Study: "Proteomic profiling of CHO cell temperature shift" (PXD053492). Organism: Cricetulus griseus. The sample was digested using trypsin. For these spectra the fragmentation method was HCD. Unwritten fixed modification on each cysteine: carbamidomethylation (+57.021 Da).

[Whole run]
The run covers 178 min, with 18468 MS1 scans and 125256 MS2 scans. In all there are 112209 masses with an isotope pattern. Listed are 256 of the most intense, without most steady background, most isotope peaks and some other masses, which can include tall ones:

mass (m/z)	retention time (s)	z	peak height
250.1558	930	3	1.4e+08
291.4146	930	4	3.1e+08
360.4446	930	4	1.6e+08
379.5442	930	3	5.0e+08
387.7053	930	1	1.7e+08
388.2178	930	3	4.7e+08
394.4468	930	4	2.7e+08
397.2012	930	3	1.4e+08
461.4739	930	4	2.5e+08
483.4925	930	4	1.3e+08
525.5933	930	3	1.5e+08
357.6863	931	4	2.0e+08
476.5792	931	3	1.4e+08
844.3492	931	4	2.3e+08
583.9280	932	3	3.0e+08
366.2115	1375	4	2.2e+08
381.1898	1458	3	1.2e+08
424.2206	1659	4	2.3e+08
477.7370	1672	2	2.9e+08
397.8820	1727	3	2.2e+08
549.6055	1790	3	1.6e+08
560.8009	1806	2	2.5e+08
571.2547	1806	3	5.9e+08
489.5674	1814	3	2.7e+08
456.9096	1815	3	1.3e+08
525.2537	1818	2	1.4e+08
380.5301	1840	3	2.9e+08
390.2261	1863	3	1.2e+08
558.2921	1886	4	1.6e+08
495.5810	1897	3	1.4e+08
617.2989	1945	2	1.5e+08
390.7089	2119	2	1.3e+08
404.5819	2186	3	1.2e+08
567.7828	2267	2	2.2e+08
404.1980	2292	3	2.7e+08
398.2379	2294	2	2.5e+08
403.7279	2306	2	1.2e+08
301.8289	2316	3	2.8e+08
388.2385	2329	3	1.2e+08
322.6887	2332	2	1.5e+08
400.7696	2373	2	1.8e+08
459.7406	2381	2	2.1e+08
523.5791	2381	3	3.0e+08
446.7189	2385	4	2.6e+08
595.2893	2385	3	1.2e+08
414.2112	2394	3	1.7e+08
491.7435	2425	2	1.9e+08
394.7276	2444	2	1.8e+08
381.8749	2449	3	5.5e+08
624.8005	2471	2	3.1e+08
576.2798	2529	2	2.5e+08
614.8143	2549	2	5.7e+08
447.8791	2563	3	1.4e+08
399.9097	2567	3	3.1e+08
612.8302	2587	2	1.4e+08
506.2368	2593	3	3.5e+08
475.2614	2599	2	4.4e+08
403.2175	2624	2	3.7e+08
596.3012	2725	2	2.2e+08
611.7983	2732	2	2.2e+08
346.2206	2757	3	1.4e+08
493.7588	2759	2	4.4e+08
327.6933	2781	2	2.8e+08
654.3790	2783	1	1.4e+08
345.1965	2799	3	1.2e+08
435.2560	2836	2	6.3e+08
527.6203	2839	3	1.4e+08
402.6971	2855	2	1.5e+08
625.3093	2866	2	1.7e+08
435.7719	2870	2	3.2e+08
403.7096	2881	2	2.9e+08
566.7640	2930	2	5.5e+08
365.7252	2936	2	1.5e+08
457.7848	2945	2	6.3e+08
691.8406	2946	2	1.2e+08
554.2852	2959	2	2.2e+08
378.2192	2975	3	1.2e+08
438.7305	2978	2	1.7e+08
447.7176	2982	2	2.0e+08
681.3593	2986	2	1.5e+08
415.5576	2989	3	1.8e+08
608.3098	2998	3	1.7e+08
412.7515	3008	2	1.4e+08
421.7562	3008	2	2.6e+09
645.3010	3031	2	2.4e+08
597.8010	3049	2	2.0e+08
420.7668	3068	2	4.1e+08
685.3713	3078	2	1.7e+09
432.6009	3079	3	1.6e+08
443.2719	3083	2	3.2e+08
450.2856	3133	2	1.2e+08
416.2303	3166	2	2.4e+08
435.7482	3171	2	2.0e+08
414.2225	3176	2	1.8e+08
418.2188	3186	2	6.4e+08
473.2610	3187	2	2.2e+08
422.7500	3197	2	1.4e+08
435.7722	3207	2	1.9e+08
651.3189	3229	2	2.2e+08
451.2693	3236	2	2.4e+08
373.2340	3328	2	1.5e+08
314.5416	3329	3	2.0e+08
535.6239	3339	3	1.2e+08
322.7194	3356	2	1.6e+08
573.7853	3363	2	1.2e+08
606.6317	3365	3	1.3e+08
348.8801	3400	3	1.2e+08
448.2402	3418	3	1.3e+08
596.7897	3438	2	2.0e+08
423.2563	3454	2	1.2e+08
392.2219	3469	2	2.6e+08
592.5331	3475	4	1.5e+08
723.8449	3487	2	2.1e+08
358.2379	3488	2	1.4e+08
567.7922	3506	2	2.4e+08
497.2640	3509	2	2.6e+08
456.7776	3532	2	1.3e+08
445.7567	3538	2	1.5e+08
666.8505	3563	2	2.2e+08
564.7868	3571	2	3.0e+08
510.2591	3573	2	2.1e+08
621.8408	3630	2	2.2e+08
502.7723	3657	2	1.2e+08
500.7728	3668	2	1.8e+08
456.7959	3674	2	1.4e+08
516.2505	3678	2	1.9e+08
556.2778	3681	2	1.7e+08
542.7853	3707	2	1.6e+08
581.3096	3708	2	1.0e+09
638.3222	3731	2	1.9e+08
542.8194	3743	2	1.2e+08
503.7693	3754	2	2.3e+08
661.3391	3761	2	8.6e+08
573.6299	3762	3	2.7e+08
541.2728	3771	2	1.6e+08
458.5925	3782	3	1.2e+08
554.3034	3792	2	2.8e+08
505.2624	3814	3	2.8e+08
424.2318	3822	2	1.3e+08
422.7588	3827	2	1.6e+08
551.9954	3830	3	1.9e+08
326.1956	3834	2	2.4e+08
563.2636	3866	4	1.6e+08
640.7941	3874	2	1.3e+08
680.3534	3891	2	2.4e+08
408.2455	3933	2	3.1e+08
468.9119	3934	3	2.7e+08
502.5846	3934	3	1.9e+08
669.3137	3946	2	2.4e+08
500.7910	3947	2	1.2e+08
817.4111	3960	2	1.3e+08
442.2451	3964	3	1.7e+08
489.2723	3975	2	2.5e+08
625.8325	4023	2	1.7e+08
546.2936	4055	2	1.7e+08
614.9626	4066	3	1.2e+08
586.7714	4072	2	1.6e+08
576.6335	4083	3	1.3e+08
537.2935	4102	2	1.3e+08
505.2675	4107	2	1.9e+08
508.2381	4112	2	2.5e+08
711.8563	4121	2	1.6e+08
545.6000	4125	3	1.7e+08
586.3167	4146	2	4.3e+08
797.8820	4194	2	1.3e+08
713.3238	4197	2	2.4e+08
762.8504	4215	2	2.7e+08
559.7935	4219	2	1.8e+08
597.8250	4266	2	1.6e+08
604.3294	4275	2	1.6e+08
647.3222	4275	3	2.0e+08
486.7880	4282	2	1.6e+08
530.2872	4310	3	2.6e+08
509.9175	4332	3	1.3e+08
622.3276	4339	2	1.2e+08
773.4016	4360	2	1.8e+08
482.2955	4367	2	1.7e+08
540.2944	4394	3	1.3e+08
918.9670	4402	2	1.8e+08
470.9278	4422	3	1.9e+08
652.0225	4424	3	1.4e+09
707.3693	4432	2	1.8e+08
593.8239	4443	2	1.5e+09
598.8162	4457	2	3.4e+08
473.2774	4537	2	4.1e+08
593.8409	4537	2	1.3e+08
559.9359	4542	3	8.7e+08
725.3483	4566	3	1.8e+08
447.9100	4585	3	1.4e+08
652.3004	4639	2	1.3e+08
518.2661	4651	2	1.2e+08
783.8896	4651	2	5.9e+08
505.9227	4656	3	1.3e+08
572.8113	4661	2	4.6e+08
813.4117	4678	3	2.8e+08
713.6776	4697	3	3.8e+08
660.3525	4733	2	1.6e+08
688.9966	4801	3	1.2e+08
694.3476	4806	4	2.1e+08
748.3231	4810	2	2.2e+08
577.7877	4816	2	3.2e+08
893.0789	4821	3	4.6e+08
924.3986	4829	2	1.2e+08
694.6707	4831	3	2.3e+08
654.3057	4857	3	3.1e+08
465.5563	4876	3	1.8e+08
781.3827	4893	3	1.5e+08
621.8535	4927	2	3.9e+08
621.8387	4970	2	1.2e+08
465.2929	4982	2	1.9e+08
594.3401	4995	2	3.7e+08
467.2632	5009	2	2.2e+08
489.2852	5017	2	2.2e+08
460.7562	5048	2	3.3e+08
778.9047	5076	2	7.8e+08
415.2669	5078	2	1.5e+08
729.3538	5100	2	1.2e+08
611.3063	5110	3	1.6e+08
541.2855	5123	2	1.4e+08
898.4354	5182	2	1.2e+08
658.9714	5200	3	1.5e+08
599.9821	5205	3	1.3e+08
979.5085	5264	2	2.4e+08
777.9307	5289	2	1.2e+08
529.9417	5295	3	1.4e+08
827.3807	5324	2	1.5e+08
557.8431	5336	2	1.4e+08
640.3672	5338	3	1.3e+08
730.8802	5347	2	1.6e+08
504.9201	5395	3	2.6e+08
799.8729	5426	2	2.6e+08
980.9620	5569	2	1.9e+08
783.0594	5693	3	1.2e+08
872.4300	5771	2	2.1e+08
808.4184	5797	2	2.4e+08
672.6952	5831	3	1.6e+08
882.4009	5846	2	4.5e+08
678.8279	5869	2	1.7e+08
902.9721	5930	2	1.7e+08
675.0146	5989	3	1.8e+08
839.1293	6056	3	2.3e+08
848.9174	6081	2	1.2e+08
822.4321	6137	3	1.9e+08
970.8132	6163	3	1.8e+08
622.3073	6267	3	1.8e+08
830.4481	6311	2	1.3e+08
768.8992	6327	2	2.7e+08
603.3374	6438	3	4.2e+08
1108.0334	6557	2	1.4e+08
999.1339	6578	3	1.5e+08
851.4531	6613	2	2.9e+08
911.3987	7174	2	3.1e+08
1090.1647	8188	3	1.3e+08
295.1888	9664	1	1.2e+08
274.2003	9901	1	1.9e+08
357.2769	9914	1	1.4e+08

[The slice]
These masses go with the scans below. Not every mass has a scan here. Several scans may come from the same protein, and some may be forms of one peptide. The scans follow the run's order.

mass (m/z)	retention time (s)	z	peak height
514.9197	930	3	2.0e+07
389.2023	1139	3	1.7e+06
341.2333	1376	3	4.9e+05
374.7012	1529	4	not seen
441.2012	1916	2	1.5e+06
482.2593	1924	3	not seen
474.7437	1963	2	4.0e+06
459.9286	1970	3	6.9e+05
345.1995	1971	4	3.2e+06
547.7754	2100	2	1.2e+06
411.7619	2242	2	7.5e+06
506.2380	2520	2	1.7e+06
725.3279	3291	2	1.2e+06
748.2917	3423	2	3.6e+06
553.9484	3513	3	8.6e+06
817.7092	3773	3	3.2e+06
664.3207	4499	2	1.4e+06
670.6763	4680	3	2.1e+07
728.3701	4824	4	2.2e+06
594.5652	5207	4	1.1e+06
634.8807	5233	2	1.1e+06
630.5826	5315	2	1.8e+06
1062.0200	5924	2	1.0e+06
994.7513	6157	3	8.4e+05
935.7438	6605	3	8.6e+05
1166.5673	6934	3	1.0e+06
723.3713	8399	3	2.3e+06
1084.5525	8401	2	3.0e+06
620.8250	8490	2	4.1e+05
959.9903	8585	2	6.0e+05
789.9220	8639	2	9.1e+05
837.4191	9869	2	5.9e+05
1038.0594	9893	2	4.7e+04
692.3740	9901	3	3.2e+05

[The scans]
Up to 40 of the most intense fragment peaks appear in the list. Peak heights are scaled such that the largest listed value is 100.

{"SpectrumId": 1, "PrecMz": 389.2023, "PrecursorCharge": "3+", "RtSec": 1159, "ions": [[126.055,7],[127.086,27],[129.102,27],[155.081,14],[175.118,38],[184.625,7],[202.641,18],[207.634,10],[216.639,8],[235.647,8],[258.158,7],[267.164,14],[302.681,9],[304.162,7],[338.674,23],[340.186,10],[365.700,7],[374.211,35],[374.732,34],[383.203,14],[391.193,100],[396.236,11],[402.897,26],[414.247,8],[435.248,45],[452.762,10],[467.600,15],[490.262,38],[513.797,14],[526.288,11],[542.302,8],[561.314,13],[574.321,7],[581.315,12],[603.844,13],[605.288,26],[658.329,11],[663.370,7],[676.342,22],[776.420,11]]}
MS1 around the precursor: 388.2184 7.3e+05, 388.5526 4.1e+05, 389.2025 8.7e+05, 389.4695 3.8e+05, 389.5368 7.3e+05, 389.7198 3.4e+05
Proposed peptide: RKFEDVSER
Chance of being right: 99%
Other possibilities: nothing close
Protein: Glutathione synthetase (Gss, G3HAP7)
Peak assignments:
- 175.118: y1
- 304.162: y2
- 391.193: y3
- 490.262: y4
- 605.288: y5
- 216.639: b3++
- 561.314: b4
- 676.342: b5
- 338.674: b5++
- 207.634: b3-H2O++
- 658.329: b5-H2O
- 383.203: parent-H2O+++

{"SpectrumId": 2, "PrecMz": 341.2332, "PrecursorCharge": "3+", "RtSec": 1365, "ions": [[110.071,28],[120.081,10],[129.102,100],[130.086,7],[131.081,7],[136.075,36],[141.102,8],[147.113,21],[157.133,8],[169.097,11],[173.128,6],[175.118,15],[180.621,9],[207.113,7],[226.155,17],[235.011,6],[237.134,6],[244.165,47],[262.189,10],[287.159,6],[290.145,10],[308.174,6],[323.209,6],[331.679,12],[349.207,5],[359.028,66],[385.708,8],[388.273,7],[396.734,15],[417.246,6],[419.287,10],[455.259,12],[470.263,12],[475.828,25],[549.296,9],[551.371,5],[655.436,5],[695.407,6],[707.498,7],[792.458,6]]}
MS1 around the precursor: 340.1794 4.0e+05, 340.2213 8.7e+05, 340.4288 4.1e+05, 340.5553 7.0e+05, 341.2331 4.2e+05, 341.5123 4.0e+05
Proposed peptide: KPAPLVLRK
Chance of being right: 85%
Other possibilities: something else - 15%
Protein: Large ribosomal subunit protein eL31 (LOC100754795, A0A9J7FDK2)
Peak assignments:
- 147.113: y1
- 226.155: b2
- 129.102: y1-H2O
- 130.086: y1-NH3

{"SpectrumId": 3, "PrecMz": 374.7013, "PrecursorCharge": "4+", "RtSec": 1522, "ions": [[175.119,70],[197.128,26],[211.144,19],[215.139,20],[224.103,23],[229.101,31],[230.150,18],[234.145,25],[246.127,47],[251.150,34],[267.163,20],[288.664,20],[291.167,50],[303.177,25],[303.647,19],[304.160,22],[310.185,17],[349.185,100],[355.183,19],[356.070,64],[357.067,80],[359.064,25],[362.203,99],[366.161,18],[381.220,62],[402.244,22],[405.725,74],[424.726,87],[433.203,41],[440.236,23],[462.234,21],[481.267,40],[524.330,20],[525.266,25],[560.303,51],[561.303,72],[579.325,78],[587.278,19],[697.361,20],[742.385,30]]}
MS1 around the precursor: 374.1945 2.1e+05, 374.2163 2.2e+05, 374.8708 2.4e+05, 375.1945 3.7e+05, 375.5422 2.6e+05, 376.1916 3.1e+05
Proposed peptide: KTQNDVLHAENVK
Chance of being right: 90%
Other possibilities: nothing close
Protein: Radixin (H671_4g11399, A0A061I5M2)
Peak assignments:
- 560.303: y5
- 697.361: y6
- 349.185: y6++
- 405.725: y7++
- 230.150: b2
- 587.278: b5

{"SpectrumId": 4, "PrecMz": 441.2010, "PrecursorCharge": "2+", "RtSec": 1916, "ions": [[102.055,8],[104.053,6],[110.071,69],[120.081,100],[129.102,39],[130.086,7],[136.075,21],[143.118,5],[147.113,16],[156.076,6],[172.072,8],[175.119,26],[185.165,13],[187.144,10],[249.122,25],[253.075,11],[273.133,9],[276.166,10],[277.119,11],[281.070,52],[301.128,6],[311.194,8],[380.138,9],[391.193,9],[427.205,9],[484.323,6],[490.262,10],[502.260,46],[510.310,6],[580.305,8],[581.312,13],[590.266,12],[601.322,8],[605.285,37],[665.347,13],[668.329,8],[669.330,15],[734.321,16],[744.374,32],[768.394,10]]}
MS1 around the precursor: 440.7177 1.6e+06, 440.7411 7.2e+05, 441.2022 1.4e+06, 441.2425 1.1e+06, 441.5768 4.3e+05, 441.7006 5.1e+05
Relative to scan 1, this peptide measures about 284.20 Da lighter. Recurring here: that scan's y1, y3, y4 and y5. Shifted by that mass: scan 1's b4 to 277.119 (b2 here).
Proposed peptide: FEDVSER
Chance of being right: 99%
Other possibilities: nothing close
Protein: Glutathione synthetase (Gss, G3HAP7)
Peak assignments:
- 175.119: y1
- 391.193: y3
- 490.262: y4
- 605.285: y5
- 734.321: y6
- 277.119: b2
- 249.122: a2
- 102.055: immonium E
- 120.081: immonium F

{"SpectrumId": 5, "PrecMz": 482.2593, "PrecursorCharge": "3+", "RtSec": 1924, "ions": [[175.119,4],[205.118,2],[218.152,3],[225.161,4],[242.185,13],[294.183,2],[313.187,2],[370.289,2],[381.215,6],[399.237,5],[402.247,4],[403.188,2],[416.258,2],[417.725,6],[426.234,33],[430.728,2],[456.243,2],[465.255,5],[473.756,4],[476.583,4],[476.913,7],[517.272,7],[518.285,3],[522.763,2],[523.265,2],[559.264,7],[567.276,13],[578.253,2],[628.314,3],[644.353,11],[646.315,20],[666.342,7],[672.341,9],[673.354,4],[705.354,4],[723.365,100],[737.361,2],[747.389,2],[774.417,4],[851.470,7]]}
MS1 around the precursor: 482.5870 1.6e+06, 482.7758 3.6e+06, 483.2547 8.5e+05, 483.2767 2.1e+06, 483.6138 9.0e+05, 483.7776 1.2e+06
Proposed peptide: RLQCLKEDVQR
Chance of being right: 99%
Other possibilities: nothing close
Protein: a variant or close relative of Cell division cycle 5-like protein (Cdc5l, A0A9J7EZX4)
Peak assignments:
- 175.119: y1
- 402.247: y3
- 517.272: y4
- 646.315: y5
- 774.417: y6
- 628.314: y5-H2O
- 456.243: b7-NH3++
- 476.583: parent-NH3+++
Probable co-eluting peptide: LKGVGESFK (2+, m/z 482.78): b2 242.185, y2 294.183, y3 381.215, y5 567.276, y6 666.342, y7 723.365

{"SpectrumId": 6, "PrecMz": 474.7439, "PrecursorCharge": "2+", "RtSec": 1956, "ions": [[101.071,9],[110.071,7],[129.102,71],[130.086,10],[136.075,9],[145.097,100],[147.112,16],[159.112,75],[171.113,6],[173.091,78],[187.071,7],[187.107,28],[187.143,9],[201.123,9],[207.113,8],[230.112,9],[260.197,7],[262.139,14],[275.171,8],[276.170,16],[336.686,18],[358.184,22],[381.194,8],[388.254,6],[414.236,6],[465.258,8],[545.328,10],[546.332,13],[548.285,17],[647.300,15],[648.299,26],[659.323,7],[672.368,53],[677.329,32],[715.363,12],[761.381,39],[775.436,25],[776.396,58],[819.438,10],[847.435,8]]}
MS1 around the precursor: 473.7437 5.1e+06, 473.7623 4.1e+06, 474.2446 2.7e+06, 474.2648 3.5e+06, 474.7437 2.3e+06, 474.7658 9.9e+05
Proposed peptide: TAVECGALK
Chance of being right: 99%
Other possibilities: nothing close
Protein: Prosaposin (Psap, A0A9J7J6G5)
Peak assignments:
- 147.112: y1
- 260.197: y2
- 388.254: y4
- 548.285: y5
- 677.329: y6
- 776.396: y7
- 847.435: y8
- 173.091: b2
- 129.102: y1-H2O
- 130.086: y1-NH3
- 659.323: y6-H2O
- 145.097: a2

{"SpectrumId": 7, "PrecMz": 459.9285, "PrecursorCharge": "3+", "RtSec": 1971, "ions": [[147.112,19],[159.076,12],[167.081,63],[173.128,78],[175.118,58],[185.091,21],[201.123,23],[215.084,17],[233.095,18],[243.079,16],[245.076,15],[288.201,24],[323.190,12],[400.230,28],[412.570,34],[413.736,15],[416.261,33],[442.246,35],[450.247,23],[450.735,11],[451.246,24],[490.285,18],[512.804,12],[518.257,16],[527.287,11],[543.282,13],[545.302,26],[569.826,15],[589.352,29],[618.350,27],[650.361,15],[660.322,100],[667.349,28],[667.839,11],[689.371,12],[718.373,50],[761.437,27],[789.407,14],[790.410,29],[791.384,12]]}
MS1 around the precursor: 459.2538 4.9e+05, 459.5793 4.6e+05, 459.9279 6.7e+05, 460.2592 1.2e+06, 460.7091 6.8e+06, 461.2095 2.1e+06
Proposed peptide: AAPNHFVLKPQR
Chance of being right: 70%
Other possibilities: something else - 30%
Protein: Glutathione synthetase (Gss, G3HAP7), if the peptide is right
Peak assignments:
- 175.118: y1
- 400.230: y3
- 512.804: y8++
- 569.826: y9++
- 618.350: y10++
- 412.570: y10+++

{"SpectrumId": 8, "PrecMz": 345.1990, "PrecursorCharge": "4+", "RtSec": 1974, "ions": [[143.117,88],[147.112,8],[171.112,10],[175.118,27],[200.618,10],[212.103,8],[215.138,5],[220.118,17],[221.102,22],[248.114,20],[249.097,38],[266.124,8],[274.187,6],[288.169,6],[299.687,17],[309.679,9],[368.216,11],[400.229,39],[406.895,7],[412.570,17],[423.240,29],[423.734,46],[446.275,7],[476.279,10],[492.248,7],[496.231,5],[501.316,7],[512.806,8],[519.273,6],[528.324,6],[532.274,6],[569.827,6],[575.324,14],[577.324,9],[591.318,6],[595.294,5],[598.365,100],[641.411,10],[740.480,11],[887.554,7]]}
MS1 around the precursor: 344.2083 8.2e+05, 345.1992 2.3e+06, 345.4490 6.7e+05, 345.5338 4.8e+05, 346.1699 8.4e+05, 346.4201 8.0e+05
Proposed peptide: AAPNHFVLKPQR
Chance of being right: 99%
Other possibilities: nothing close
Protein: Glutathione synthetase (Gss, G3HAP7)
Peak assignments:
- 175.118: y1
- 400.229: y3
- 200.618: y3++
- 528.324: y4
- 641.411: y5
- 740.480: y6
- 887.554: y7
- 512.806: y8++
- 569.827: y9++
- 412.570: y10+++
- 309.679: y10++++
- 496.231: internal PNHF
- 595.294: internal PNHFV

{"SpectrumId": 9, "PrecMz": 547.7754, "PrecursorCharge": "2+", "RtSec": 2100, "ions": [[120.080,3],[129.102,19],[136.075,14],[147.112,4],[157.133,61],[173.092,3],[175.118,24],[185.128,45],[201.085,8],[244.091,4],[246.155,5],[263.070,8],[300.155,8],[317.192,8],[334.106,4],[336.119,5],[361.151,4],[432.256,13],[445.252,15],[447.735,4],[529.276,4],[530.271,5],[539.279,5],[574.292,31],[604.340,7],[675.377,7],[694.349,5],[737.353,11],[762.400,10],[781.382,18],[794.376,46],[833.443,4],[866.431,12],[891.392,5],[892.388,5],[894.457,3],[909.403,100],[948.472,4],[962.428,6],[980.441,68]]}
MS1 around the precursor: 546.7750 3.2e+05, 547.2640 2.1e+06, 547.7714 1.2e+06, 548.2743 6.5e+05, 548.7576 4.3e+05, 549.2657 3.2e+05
Proposed peptide: IAESDFEKR
Chance of being right: 85%
Other possibilities: something else - 15%
Protein: DnaJ homolog subfamily C member 7 (Dnajc7, A0A8C2MY28)
Peak assignments:
- 175.118: y1
- 432.256: y3
- 694.349: y5
- 781.382: y6
- 185.128: b2
- 157.133: a2
- 120.080: immonium F
Probable co-eluting peptide: IADGYEQAAR (2+, m/z 547.26): y2 246.155, b3 300.155, y3 317.192, y4 445.252, y5 574.292, y6 737.353, y7 794.376, y8 909.403, y9 980.441

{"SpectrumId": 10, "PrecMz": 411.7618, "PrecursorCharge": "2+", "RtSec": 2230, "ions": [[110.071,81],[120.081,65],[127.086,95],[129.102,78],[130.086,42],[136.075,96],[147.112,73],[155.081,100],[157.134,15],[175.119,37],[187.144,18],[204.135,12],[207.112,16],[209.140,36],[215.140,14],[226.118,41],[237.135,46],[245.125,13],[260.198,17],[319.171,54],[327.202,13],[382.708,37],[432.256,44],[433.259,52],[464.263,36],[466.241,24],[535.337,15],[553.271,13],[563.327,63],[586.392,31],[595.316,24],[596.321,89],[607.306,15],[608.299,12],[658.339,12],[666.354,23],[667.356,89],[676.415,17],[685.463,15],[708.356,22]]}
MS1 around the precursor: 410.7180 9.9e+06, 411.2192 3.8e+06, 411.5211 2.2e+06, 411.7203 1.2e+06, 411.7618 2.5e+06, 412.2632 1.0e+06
Proposed peptide: HVLNVLK
Chance of being right: 99%
Other possibilities: nothing close
Protein: Glutathione synthetase (Gss, G3HAP7)
Peak assignments:
- 147.112: y1
- 260.198: y2
- 586.392: y5
- 685.463: y6
- 237.135: b2
- 464.263: b4
- 563.327: b5
- 676.415: b6
- 129.102: y1-H2O
- 130.086: y1-NH3
- 209.140: a2
- 535.337: a5
- 327.202: internal VLN
- 110.071: immonium H
Probable co-eluting peptide: GPAYGLSR (2+, m/z 410.72): b2 155.081, y1 175.119, b3 226.118, y4 432.256, y5 595.316, y6 666.354

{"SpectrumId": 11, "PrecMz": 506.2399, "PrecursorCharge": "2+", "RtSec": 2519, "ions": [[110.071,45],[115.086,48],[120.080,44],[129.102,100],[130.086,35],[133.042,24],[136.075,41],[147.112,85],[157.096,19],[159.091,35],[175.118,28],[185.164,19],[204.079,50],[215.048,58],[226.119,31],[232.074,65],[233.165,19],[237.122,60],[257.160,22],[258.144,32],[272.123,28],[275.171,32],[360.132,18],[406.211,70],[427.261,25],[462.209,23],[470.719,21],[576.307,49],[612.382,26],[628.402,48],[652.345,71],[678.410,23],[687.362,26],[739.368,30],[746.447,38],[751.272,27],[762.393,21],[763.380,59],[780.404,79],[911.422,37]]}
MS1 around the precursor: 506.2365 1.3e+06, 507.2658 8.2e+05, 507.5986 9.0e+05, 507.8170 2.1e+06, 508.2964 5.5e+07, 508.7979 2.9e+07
Proposed peptide: ACQFVMQK
Chance of being right: 99%
Other possibilities: nothing close
Protein: Prosaposin (Psap, A0A9J7J6G5)
Peak assignments:
- 147.112: y1
- 275.171: y2
- 406.211: y3
- 652.345: y5
- 780.404: y6
- 470.719: y7++
- 232.074: b2
- 360.132: b3
- 129.102: y1-H2O
- 130.086: y1-NH3
- 257.160: y2-H2O
- 258.144: y2-NH3
- 763.380: y6-NH3
- 462.209: y7-NH3++
- 204.079: a2
- 120.080: immonium F
- 133.042: immonium C(cam)
Probable co-eluting peptide: VGDYGSLSGR (2+, m/z 505.75): b2 157.096, y1 175.118, b3 272.123, y6 576.307, y7 739.368, y9 911.422

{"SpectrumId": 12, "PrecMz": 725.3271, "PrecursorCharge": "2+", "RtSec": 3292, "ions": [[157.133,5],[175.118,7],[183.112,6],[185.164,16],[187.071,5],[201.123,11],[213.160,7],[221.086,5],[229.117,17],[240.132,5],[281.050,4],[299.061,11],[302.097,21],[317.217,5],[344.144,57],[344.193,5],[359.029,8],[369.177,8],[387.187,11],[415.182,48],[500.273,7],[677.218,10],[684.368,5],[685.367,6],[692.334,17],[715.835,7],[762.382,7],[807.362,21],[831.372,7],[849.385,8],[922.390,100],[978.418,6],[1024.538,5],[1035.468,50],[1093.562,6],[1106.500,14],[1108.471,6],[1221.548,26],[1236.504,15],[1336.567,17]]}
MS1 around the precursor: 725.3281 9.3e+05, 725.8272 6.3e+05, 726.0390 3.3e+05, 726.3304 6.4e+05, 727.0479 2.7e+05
Proposed peptide: LDDAIDDCTNAVK
Chance of being right: 99%
Other possibilities: nothing close
Protein: DnaJ homolog subfamily C member 7 (Dnajc7, A0A8C2MY28)
Peak assignments:
- 317.217: y3
- 692.334: y6
- 807.362: y7
- 922.390: y8
- 1035.468: y9
- 1106.500: y10
- 1221.548: y11
- 1336.567: y12
- 229.117: b2
- 344.144: b3
- 415.182: b4
- 201.123: a2
- 387.187: a4
- 187.071: internal DA
- 302.097: internal DDA

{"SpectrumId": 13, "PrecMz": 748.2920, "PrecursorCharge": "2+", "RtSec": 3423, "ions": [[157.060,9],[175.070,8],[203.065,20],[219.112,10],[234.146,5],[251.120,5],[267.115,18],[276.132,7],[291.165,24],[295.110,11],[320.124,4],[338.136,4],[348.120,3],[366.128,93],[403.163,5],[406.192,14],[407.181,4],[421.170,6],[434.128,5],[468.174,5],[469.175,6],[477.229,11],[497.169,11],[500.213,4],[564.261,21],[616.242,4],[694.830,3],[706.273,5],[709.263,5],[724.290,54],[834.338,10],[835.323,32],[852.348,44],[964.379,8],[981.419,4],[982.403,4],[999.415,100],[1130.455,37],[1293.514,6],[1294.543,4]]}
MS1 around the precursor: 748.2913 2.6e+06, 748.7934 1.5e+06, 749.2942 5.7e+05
Proposed peptide: SDYMFQCSADGSK
Chance of being right: 99%
Other possibilities: nothing close
Protein: Glutathione synthetase (Gss, G3HAP7)
Peak assignments:
- 234.146: y2
- 291.165: y3
- 406.192: y4
- 477.229: y5
- 564.261: y6
- 724.290: y7
- 852.348: y8
- 999.415: y9
- 500.213: y9++
- 1130.455: y10
- 1293.514: y11
- 203.065: b2
- 366.128: b3
- 497.169: b4
- 706.273: y7-H2O
- 834.338: y8-H2O
- 835.323: y8-NH3
- 348.120: b3-H2O
- 175.070: a2
- 338.136: a3
- 469.175: a4
- 267.115: internal YM-CO
- 276.132: internal FQ
- 295.110: internal YM

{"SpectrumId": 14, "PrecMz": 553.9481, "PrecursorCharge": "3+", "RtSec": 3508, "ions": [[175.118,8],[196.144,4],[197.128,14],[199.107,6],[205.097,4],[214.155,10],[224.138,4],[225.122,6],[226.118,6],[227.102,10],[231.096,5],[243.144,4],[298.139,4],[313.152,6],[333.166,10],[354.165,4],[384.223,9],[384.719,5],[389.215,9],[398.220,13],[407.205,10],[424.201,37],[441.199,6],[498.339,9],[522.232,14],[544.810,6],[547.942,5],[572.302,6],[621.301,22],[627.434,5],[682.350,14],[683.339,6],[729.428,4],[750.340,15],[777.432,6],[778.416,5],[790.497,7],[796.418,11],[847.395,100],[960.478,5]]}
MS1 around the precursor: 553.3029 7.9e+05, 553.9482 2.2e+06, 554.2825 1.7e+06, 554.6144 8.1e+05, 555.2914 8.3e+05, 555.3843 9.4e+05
Proposed peptide: QLESNKIPEVDMTR
Chance of being right: 99%
Other possibilities: nothing close
Protein: Prosaposin (Psap, A0A9J7J6G5)
Peak assignments:
- 175.118: y1
- 407.205: y3
- 522.232: y4
- 621.301: y5
- 750.340: y6
- 847.395: y7
- 424.201: y7++
- 960.478: y8
- 224.138: b2-H2O
- 225.122: b2-NH3
- 354.165: b3-NH3
- 441.199: b4-NH3
- 682.350: b6-H2O
- 683.339: b6-NH3
- 796.418: b7-NH3
- 398.220: b7-H2O++
- 214.155: a2
- 547.942: parent-H2O+++
- 199.107: internal PE-CO
- 227.102: internal PE
- 243.144: internal NK

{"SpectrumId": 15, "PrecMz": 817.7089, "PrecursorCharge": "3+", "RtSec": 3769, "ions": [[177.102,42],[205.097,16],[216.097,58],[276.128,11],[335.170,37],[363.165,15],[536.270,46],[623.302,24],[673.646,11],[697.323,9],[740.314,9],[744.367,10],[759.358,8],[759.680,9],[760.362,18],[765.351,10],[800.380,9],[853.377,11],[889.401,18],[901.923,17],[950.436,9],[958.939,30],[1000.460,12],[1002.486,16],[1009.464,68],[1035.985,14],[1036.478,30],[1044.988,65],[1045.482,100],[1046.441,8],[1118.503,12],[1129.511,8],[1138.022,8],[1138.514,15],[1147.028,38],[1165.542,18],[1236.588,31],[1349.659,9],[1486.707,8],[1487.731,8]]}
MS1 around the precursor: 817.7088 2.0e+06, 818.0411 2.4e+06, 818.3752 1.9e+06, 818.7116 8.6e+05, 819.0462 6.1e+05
Proposed peptide: SAGFATNNSDHIAYLEHSPYEK
Chance of being right: 99%
Other possibilities: nothing close
Protein: Cell division cycle 5-like protein (Cdc5l, A0A9J7EZX4)
Peak assignments:
- 536.270: y4
- 623.302: y5
- 760.362: y6
- 889.401: y7
- 1002.486: y8
- 1165.542: y9
- 1236.588: y10
- 1349.659: y11
- 901.923: y15++
- 958.939: y16++
- 1009.464: y17++
- 1044.988: y18++
- 1147.028: y20++
- 216.097: b3
- 363.165: b4
- 950.436: y16-NH3++
- 1000.460: y17-H2O++
- 1035.985: y18-H2O++
- 1036.478: y18-NH3++
- 1138.022: y20-H2O++
- 1138.514: y20-NH3++
- 335.170: a4
- 177.102: internal GF-CO
- 205.097: internal GF
- 1045.482: y18++ 13C

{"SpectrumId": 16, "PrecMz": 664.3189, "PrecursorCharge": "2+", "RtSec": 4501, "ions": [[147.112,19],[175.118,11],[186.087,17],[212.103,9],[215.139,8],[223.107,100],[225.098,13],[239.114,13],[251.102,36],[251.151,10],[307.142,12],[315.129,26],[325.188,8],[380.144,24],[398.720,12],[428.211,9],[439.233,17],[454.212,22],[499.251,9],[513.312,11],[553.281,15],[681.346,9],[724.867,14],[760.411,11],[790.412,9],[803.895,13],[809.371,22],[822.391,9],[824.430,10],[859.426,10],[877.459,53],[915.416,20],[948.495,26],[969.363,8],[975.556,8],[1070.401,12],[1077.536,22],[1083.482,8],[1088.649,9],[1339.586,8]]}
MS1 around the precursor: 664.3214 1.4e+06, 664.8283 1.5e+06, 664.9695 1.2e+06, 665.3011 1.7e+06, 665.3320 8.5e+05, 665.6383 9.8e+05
Proposed peptide: SYEAPNIVFCK
Chance of being right: 99%
Other possibilities: nothing close
Protein: Prosaposin (Psap, A0A9J7J6G5)
Peak assignments:
- 147.112: y1
- 307.142: y2
- 454.212: y3
- 553.281: y4
- 877.459: y7
- 439.233: y7++
- 948.495: y8
- 1077.536: y9
- 251.102: b2
- 380.144: b3
- 223.107: a2
- 212.103: internal PN
- 325.188: internal PNI

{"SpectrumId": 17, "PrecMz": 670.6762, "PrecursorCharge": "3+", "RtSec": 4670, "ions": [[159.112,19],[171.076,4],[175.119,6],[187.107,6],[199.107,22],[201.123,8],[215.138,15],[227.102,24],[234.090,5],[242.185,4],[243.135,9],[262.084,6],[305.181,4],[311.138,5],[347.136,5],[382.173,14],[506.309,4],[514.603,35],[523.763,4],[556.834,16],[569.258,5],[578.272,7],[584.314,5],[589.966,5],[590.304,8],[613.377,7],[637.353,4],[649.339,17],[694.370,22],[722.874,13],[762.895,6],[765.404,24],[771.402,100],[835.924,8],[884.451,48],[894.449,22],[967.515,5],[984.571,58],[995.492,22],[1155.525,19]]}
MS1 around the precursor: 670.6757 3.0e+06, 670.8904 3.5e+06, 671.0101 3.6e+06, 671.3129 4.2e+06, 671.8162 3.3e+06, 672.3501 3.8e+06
Proposed peptide: IEPEPFGNCLLRPGSPAR
Chance of being right: 90%
Other possibilities: nothing close
Protein: Glutathione synthetase (Gss, G3HAP7)
Peak assignments:
- 175.119: y1
- 584.314: y6
- 649.339: y12++
- 722.874: y13++
- 771.402: y14++
- 835.924: y15++
- 884.451: y16++
- 589.966: y16+++
- 243.135: b2
- 762.895: y14-NH3++
- 215.138: a2
- 590.304: y16+++ 13C

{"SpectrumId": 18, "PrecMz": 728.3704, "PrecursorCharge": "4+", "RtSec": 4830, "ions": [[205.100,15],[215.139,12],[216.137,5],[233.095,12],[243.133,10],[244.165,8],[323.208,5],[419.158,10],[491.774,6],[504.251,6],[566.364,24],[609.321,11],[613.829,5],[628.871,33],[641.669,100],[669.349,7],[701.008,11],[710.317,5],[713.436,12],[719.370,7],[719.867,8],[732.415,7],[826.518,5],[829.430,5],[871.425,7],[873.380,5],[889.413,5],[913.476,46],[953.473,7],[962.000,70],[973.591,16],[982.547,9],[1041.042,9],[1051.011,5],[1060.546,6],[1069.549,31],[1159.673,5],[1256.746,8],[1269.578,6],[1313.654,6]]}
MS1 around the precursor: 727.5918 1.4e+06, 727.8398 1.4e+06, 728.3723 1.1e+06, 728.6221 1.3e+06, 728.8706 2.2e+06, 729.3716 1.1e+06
Proposed peptide: TMEGIGAIGGTPPAFNRPAPGADFAPNKR
Chance of being right: 90%
Other possibilities: nothing close
Protein: Non-POU domain-containing octamer-binding protein (Nono, A0A8C2L8F1)
Peak assignments:
- 732.415: y6
- 829.430: y15++
- 913.476: y17++
- 609.321: y17+++
- 962.000: y18++
- 641.669: y18+++
- 1041.042: y20++
- 1069.549: y21++
- 233.095: b2
- 419.158: b4
- 1060.546: y21-H2O++
- 205.100: a2

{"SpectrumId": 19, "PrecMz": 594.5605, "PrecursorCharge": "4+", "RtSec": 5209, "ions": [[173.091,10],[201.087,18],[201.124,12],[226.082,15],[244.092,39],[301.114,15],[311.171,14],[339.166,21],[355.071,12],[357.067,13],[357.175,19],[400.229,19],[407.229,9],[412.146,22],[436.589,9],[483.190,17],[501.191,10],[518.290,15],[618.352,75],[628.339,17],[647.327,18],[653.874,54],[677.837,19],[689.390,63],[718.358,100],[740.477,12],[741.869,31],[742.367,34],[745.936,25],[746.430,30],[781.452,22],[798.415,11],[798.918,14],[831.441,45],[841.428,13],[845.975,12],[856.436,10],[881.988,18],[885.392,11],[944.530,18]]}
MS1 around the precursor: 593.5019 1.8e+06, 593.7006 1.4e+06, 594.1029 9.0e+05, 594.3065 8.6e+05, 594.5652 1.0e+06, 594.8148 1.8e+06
Proposed peptide: EGDQAIAEALAAPNHFVLKPQR
Chance of being right: 90%
Other possibilities: nothing close
Protein: Glutathione synthetase (Gss, G3HAP7)
Peak assignments:
- 400.229: y3
- 740.477: y6
- 618.352: y10++
- 653.874: y11++
- 689.390: y12++
- 745.936: y13++
- 781.452: y14++
- 845.975: y15++
- 501.191: b5
- 885.392: b9
- 412.146: b4-H2O
- 483.190: b5-H2O
- 301.114: internal GDQ

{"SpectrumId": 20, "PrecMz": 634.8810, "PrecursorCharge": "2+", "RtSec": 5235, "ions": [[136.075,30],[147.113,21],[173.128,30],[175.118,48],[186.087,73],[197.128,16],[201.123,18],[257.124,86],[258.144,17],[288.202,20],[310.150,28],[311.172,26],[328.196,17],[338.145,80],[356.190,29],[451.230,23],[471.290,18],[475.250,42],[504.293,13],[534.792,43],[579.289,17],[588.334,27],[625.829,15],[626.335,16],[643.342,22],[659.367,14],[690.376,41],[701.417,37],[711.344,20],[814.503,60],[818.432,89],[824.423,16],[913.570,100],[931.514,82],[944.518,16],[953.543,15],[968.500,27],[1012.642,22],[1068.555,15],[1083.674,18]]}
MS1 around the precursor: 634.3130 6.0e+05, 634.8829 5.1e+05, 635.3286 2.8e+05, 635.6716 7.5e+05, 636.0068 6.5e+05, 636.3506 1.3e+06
Proposed peptide: ANAVVLLIAQEK
Chance of being right: 99%
Other possibilities: nothing close
Protein: Glutathione synthetase (Gss, G3HAP7)
Peak assignments:
- 147.113: y1
- 475.250: y4
- 588.334: y5
- 701.417: y6
- 814.503: y7
- 913.570: y8
- 1012.642: y9
- 1083.674: y10
- 186.087: b2
- 257.124: b3
- 356.190: b4
- 258.144: y2-H2O
- 328.196: a4

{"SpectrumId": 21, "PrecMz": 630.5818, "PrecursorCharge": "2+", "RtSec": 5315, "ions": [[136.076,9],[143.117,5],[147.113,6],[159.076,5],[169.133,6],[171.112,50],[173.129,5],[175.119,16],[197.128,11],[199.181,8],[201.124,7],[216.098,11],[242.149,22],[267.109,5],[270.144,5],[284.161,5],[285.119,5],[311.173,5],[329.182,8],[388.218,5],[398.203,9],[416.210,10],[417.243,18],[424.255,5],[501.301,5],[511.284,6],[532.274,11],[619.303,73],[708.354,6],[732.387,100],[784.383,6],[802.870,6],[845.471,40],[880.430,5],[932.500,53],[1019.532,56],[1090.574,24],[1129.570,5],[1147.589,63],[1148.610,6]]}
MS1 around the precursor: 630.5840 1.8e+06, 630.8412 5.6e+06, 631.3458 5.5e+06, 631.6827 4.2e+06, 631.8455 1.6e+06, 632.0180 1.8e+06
Proposed peptide: not identified
Seems to contain ions of: IGASSLLSDIER (2+, m/z 630.84): b2 171.112, y1 175.119, b3 242.149, b4 329.182, y3 417.243, y4 532.274, y5 619.303, y6 732.387, y7 845.471, y8 932.500, y9 1019.532, y10 1090.574, y11 1147.589

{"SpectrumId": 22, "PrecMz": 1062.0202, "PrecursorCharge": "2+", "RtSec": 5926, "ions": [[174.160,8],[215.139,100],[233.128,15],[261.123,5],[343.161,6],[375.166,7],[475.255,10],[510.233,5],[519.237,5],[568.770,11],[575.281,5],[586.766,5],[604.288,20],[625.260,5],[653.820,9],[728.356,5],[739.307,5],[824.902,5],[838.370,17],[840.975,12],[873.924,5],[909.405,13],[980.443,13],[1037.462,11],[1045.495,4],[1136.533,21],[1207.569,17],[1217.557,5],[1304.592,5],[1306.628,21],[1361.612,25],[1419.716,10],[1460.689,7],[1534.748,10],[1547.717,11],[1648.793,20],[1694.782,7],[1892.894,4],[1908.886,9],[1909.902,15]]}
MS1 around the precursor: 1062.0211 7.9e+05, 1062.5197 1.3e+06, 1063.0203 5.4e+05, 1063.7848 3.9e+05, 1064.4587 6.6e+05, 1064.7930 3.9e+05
Proposed peptide: ATEHADGGVAAGVAVLDNPYPV
Chance of being right: 99%
Other possibilities: nothing close
Protein: Glutathione synthetase (Gss, G3HAP7)
Peak assignments:
- 215.139: y2
- 475.255: y4
- 510.233: b5
- 625.260: b6
- 739.307: b8
- 838.370: b9
- 909.405: b10
- 980.443: b11
- 1037.462: b12
- 519.237: b12++
- 1136.533: b13
- 568.770: b13++
- 1207.569: b14
- 604.288: b14++
- 1306.628: b15
- 653.820: b15++
- 1419.716: b16
- 1534.748: b17
- 1648.793: b18
- 824.902: b18++
- 233.128: internal PY-CO
- 261.123: internal PY
- 343.161: internal LDN
- 375.166: internal NPY

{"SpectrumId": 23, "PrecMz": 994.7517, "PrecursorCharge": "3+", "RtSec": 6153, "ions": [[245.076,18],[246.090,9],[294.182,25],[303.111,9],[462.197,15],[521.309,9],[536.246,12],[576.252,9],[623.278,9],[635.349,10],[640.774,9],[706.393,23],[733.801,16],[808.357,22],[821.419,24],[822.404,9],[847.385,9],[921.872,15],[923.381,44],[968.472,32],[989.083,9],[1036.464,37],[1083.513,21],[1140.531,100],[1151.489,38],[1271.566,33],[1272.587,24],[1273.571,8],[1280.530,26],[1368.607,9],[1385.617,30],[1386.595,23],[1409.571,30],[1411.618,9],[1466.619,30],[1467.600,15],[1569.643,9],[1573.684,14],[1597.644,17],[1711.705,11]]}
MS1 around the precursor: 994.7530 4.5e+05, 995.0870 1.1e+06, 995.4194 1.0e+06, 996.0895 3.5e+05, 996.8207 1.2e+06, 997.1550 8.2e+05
Proposed peptide: TRYDSGQDLDEEGMNMGDFDANNIFK
Chance of being right: 99%
Other possibilities: nothing close
Protein: DnaJ homolog subfamily C member 7 (Dnajc7, A0A8C2MY28)
Peak assignments:
- 294.182: y2
- 521.309: y4
- 635.349: y5
- 706.393: y6
- 821.419: y7
- 968.472: y8
- 1083.513: y9
- 1140.531: y10
- 1271.566: y11
- 1385.617: y12
- 1573.684: y14
- 536.246: b4
- 623.278: b5
- 808.357: b7
- 923.381: b8
- 462.197: b8++
- 1036.464: b9
- 1151.489: b10
- 576.252: b10++
- 1280.530: b11
- 640.774: b11++
- 1409.571: b12
- 1466.619: b13
- 733.801: b13++
- 1597.644: b14
- 1711.705: b15
- 921.872: b16++
- 1368.607: y12-NH3
- 1569.643: a14
- 989.083: parent-NH3+++
- 245.076: internal DE
- 246.090: internal MN
- 303.111: internal GMN

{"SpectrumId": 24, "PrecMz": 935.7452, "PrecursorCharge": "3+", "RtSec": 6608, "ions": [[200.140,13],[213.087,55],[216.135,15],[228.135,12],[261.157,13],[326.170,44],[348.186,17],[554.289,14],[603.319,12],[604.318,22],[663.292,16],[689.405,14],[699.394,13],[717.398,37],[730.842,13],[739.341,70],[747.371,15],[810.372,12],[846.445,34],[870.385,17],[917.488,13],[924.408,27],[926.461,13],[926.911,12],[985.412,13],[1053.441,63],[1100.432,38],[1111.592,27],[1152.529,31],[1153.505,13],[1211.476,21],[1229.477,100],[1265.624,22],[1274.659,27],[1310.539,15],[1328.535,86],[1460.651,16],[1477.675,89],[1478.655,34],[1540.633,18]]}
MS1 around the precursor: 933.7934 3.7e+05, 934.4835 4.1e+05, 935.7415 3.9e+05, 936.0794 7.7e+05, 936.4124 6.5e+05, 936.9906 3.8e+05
Proposed peptide: unknown

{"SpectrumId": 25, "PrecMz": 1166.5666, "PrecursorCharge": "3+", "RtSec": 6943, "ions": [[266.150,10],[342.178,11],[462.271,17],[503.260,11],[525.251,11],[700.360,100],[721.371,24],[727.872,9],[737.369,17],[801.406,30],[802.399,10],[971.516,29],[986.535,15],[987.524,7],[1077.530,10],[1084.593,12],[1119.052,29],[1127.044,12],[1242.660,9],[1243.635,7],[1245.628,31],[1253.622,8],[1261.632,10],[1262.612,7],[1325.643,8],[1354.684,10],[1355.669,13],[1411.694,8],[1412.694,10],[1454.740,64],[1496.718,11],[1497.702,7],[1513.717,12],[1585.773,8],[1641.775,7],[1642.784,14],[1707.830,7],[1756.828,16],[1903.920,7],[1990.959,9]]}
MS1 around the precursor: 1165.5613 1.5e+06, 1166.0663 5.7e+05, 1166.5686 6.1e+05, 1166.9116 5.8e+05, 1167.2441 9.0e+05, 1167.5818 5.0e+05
Proposed peptide: GAMPPAPVPTGTPAPPGPATM(+15.99)MPDGTLGLTPPTTER
Chance of being right: 75%
Other possibilities: GAMPPAPVPTGTPAPPGPATMM(+15.99)PDGTLGLTPPTTER - 15%
Protein: Non-POU domain-containing octamer-binding protein (Nono, A0A8C2L8F1)
Peak assignments, taking the likeliest candidate:
- 700.360: y6
- 801.406: y7
- 971.516: y9
- 1084.593: y10
- 1242.660: y12
- 1454.740: y14
- 727.872: y14++
- 1585.773: y15
- 1127.044: y22++
- 1261.632: y25++
- 525.251: b6
- 721.371: b8
- 1077.530: b12
- 1245.628: b14
- 342.178: y6-NH3++
- 266.150: internal PPA
- 462.271: internal PPAPV

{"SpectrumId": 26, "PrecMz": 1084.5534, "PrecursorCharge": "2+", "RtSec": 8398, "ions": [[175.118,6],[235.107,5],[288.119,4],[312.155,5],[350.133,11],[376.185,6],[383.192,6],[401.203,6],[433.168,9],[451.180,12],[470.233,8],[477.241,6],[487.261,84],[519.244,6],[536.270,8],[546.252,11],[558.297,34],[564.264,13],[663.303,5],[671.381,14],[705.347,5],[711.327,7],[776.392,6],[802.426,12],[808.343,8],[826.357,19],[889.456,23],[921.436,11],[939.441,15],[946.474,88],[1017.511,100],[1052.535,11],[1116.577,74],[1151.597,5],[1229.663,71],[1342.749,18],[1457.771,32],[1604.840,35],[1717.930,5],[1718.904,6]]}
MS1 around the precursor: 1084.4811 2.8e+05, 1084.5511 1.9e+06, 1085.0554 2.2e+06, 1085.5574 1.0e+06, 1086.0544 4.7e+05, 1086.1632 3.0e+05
Proposed peptide: YADTLFDILVAGSMLAPGGTR
Chance of being right: 99%
Other possibilities: nothing close
Protein: eIF5-mimic protein 1 (Bzw2, A0A3L7HHZ8)
Peak assignments:
- 175.118: y1
- 487.261: y5
- 558.297: y6
- 671.381: y7
- 802.426: y8
- 889.456: y9
- 946.474: y10
- 1017.511: y11
- 1116.577: y12
- 1229.663: y13
- 1342.749: y14
- 1457.771: y15
- 1604.840: y16
- 1717.930: y17
- 235.107: b2
- 350.133: b3
- 451.180: b4
- 564.264: b5
- 711.327: b6
- 826.357: b7
- 939.441: b8
- 1052.535: b9
- 1151.597: b10
- 470.233: y5-NH3
- 433.168: b4-H2O
- 546.252: b5-H2O
- 808.343: b7-H2O
- 921.436: b8-H2O
- 536.270: a5
- 288.119: internal ADT
- 376.185: internal LFD
- 401.203: internal ADTL

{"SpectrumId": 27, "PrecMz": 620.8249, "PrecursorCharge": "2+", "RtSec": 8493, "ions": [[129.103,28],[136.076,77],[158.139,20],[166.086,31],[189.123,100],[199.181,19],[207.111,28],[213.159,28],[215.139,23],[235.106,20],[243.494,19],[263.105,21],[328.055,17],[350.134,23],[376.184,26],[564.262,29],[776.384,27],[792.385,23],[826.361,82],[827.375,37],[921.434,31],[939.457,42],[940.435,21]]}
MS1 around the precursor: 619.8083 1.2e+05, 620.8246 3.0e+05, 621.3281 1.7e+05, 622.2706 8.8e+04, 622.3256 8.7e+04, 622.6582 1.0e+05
Against scan 26, this peptide measures about 927.46 Da lighter. The peaks in common include scan 26's b2, b3, b5, b7 and b8. Shifted by that mass: that scan's y12 to 189.123 (y2 here).
Proposed peptide: YADTLFDILVA
Chance of being right: 99%
Other possibilities: nothing close
Protein: eIF5-mimic protein 1 (Bzw2, A0A3L7HHZ8)
Peak assignments:
- 189.123: y2
- 235.106: b2
- 350.134: b3
- 564.262: b5
- 826.361: b7
- 939.457: b8
- 921.434: b8-H2O
- 207.111: a2
- 213.159: internal LV
- 215.139: internal TL
- 376.184: internal LFD
- 136.076: immonium Y

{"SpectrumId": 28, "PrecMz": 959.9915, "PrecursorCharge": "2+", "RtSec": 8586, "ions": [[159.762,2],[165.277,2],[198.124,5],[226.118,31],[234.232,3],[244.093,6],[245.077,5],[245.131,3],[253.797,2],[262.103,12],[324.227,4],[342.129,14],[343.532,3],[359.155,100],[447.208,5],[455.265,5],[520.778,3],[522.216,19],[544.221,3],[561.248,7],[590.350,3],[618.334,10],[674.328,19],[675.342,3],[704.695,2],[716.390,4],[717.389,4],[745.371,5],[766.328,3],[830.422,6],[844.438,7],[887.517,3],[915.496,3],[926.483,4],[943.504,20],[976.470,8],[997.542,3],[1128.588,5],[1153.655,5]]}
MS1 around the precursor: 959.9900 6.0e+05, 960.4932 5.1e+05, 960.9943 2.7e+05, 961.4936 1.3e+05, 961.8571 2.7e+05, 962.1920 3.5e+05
Proposed peptide: VVAPFMANIPLLMYPQD
Chance of being right: 90%
Other possibilities: nothing close
Protein: Prosaposin (Psap, A0A9J7J6G5)
Peak assignments:
- 262.103: y2
- 359.155: y3
- 522.216: y4
- 976.470: y8
- 716.390: b7
- 830.422: b8
- 943.504: b9
- 1153.655: b11
- 244.093: y2-H2O
- 245.077: y2-NH3
- 342.129: y3-NH3
- 926.483: b9-NH3
- 198.124: internal PQ-CO
- 226.118: internal PQ
- 245.131: internal LM
- 324.227: internal IPL
- 447.208: internal APFM
- 455.265: internal PLLM
- 561.248: internal PFMAN
- 618.334: internal PLLMY
- 674.328: internal PFMANI

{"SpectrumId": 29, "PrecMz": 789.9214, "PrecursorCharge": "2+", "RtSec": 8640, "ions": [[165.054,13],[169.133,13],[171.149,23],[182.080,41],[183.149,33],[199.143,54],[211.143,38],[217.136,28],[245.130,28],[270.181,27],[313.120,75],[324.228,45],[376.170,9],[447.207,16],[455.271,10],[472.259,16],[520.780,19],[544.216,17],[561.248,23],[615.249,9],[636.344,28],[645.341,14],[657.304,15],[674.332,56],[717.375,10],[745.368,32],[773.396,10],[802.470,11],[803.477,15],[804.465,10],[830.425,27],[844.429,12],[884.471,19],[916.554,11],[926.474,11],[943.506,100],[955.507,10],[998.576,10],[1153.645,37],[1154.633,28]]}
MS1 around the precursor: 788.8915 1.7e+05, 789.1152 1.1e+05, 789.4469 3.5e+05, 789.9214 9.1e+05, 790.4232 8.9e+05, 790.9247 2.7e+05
Relative to scan 28, this peptide measures about 340.14 Da lighter. Shared peaks include scan 28's b8, b9 and b11. Moved by the same mass: that scan's y4 to 182.080 (y1 here), y8 to 636.344 (y5 here).
Proposed peptide: VVAPFMANIPLLMY
Chance of being right: 99%
Other possibilities: nothing close
Protein: Prosaposin (Psap, A0A9J7J6G5)
Peak assignments:
- 182.080: y1
- 313.120: y2
- 636.344: y5
- 199.143: b2
- 270.181: b3
- 645.341: b6
- 830.425: b8
- 943.506: b9
- 1153.645: b11
- 926.474: b9-NH3
- 171.149: a2
- 183.149: internal IP-CO
- 211.143: internal IP
- 245.130: internal PF
- 324.228: internal IPL
- 376.170: internal PFM
- 447.207: internal APFM
- 455.271: internal PLLM
- 561.248: internal PFMAN
- 674.332: internal PFMANI

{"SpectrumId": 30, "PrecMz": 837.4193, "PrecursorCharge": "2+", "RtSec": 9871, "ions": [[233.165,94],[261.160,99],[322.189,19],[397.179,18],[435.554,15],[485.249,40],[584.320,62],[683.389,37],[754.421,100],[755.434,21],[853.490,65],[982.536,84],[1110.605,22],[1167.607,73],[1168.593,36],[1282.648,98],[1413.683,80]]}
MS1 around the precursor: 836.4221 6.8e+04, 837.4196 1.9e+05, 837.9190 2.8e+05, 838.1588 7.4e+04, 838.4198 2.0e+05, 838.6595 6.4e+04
Proposed peptide: LFMDGQEVAVVYFR
Chance of being right: 99%
Other possibilities: nothing close
Protein: Glutathione synthetase (Gss, G3HAP7)
Peak assignments:
- 322.189: y2
- 485.249: y3
- 584.320: y4
- 683.389: y5
- 754.421: y6
- 853.490: y7
- 982.536: y8
- 1110.605: y9
- 1167.607: y10
- 1282.648: y11
- 1413.683: y12
- 261.160: b2
- 233.165: a2

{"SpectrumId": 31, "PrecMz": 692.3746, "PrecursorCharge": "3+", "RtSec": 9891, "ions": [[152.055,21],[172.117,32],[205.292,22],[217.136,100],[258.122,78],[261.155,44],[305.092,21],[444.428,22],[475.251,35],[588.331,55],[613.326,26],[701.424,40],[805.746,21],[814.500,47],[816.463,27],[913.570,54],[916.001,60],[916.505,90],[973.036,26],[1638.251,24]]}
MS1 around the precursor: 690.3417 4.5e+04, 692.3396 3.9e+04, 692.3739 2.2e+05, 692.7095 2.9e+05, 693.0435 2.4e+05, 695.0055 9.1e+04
Against scan 20, the neutral mass is about 806.35 Da heavier. The peaks in common include scan 20's y4, y5, y6, y7 and y8.
Proposed peptide: AWELYGSANAVVLLIAQEK
Chance of being right: 90%
Other possibilities: nothing close
Protein: Glutathione synthetase (Gss, G3HAP7)
Peak assignments:
- 475.251: y4
- 588.331: y5
- 701.424: y6
- 814.500: y7
- 913.570: y8
- 258.122: b2

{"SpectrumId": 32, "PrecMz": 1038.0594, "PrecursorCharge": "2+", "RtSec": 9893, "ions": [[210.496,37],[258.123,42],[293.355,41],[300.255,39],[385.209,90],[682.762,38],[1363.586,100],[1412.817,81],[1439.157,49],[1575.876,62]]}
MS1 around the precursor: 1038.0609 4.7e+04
Proposed peptide: AWELYGSANAVVLLIAQEK
Chance of being right: 60%
Other possibilities: something else - 40%
Protein: Glutathione synthetase (Gss, G3HAP7), if the peptide is right
Peak assignments:
- 1412.817: y14
- 1575.876: y15
- 258.123: b2

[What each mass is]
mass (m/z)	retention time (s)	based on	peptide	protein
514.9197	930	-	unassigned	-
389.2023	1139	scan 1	RKFEDVSER	Gss
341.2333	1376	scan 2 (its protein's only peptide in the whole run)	KPAPLVLRK	Large ribosomal subunit protein eL31 (A0A9J7FDK2) (rests on one peptide)
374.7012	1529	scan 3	KTQNDVLHAENVK	Radixin (A0A061I5M2)
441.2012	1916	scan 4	FEDVSER	Gss
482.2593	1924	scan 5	RLQCLKEDVQR	a variant or close relative of Cdc5l
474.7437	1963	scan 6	TAVECGALK	Psap
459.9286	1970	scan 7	AAPNHFVLKPQR (uncertain)	Gss, if the peptide is right
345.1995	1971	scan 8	AAPNHFVLKPQR	Gss
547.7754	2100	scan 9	IAESDFEKR	Dnajc7
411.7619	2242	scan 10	HVLNVLK	Gss
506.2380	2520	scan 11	ACQFVMQK	Psap
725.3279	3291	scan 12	LDDAIDDCTNAVK	Dnajc7
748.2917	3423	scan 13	SDYMFQCSADGSK	Gss
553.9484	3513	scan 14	QLESNKIPEVDMTR	Psap
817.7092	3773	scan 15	SAGFATNNSDHIAYLEHSPYEK	Cdc5l
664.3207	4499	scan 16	SYEAPNIVFCK	Psap
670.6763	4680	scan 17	IEPEPFGNCLLRPGSPAR	Gss
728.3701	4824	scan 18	TMEGIGAIGGTPPAFNRPAPGADFAPNKR	Nono
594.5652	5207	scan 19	EGDQAIAEALAAPNHFVLKPQR	Gss
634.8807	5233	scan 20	ANAVVLLIAQEK	Gss
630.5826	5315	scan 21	unassigned	-
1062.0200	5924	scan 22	ATEHADGGVAAGVAVLDNPYPV	Gss
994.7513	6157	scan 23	TRYDSGQDLDEEGMNMGDFDANNIFK	Dnajc7
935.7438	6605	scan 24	unassigned	-
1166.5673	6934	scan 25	GAMPPAPVPTGTPAPPGPATM(+15.99)MPDGTLGLTPPTTER (site uncertain)	Nono
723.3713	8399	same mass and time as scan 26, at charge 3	YADTLFDILVAGSMLAPGGTR	Bzw2
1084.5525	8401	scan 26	YADTLFDILVAGSMLAPGGTR	Bzw2
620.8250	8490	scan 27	YADTLFDILVA	Bzw2
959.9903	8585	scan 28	VVAPFMANIPLLMYPQD	Psap
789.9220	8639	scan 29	VVAPFMANIPLLMY	Psap
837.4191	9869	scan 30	LFMDGQEVAVVYFR	Gss
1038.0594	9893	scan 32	AWELYGSANAVVLLIAQEK (uncertain)	Gss, if the peptide is right
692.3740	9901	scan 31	AWELYGSANAVVLLIAQEK	Gss

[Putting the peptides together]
- Scans 1, 4, 8, 10, 13, 17, 19, 20, 22, 30 and 31: 11 peptides of Glutathione synthetase (Gss, G3HAP7). These scans cover residues 126-138, 165-171, 195-213, 237-245, 254-267, 346-367, 401-418 and 453-474 of its 474 residues. Scans 7 and 32 may belong here too.
- Scans 5 and 15: 2 peptides of Cell division cycle 5-like protein (Cdc5l, A0A9J7EZX4) or of its close relatives.
- Scans 6, 11, 14, 16, 28 and 29: 6 peptides of Prosaposin (Psap, A0A9J7J6G5). These scans cover residues 38-46, 153-183 and 294-312 of its 530 residues.
- Scans 9, 12 and 23: 3 peptides of DnaJ homolog subfamily C member 7 (Dnajc7, A0A8C2MY28). These scans cover residues 148-156, 310-322 and 445-470 of its 494 residues.
- Scans 18 and 25: 2 peptides of Non-POU domain-containing octamer-binding protein (Nono, A0A8C2L8F1). These scans cover residues 400-435 and 441-469 of its 472 residues.
- Scans 26 and 27: 2 peptides of eIF5-mimic protein 1 (Bzw2, A0A3L7HHZ8). These scans cover residues 64-84 of its 419 residues.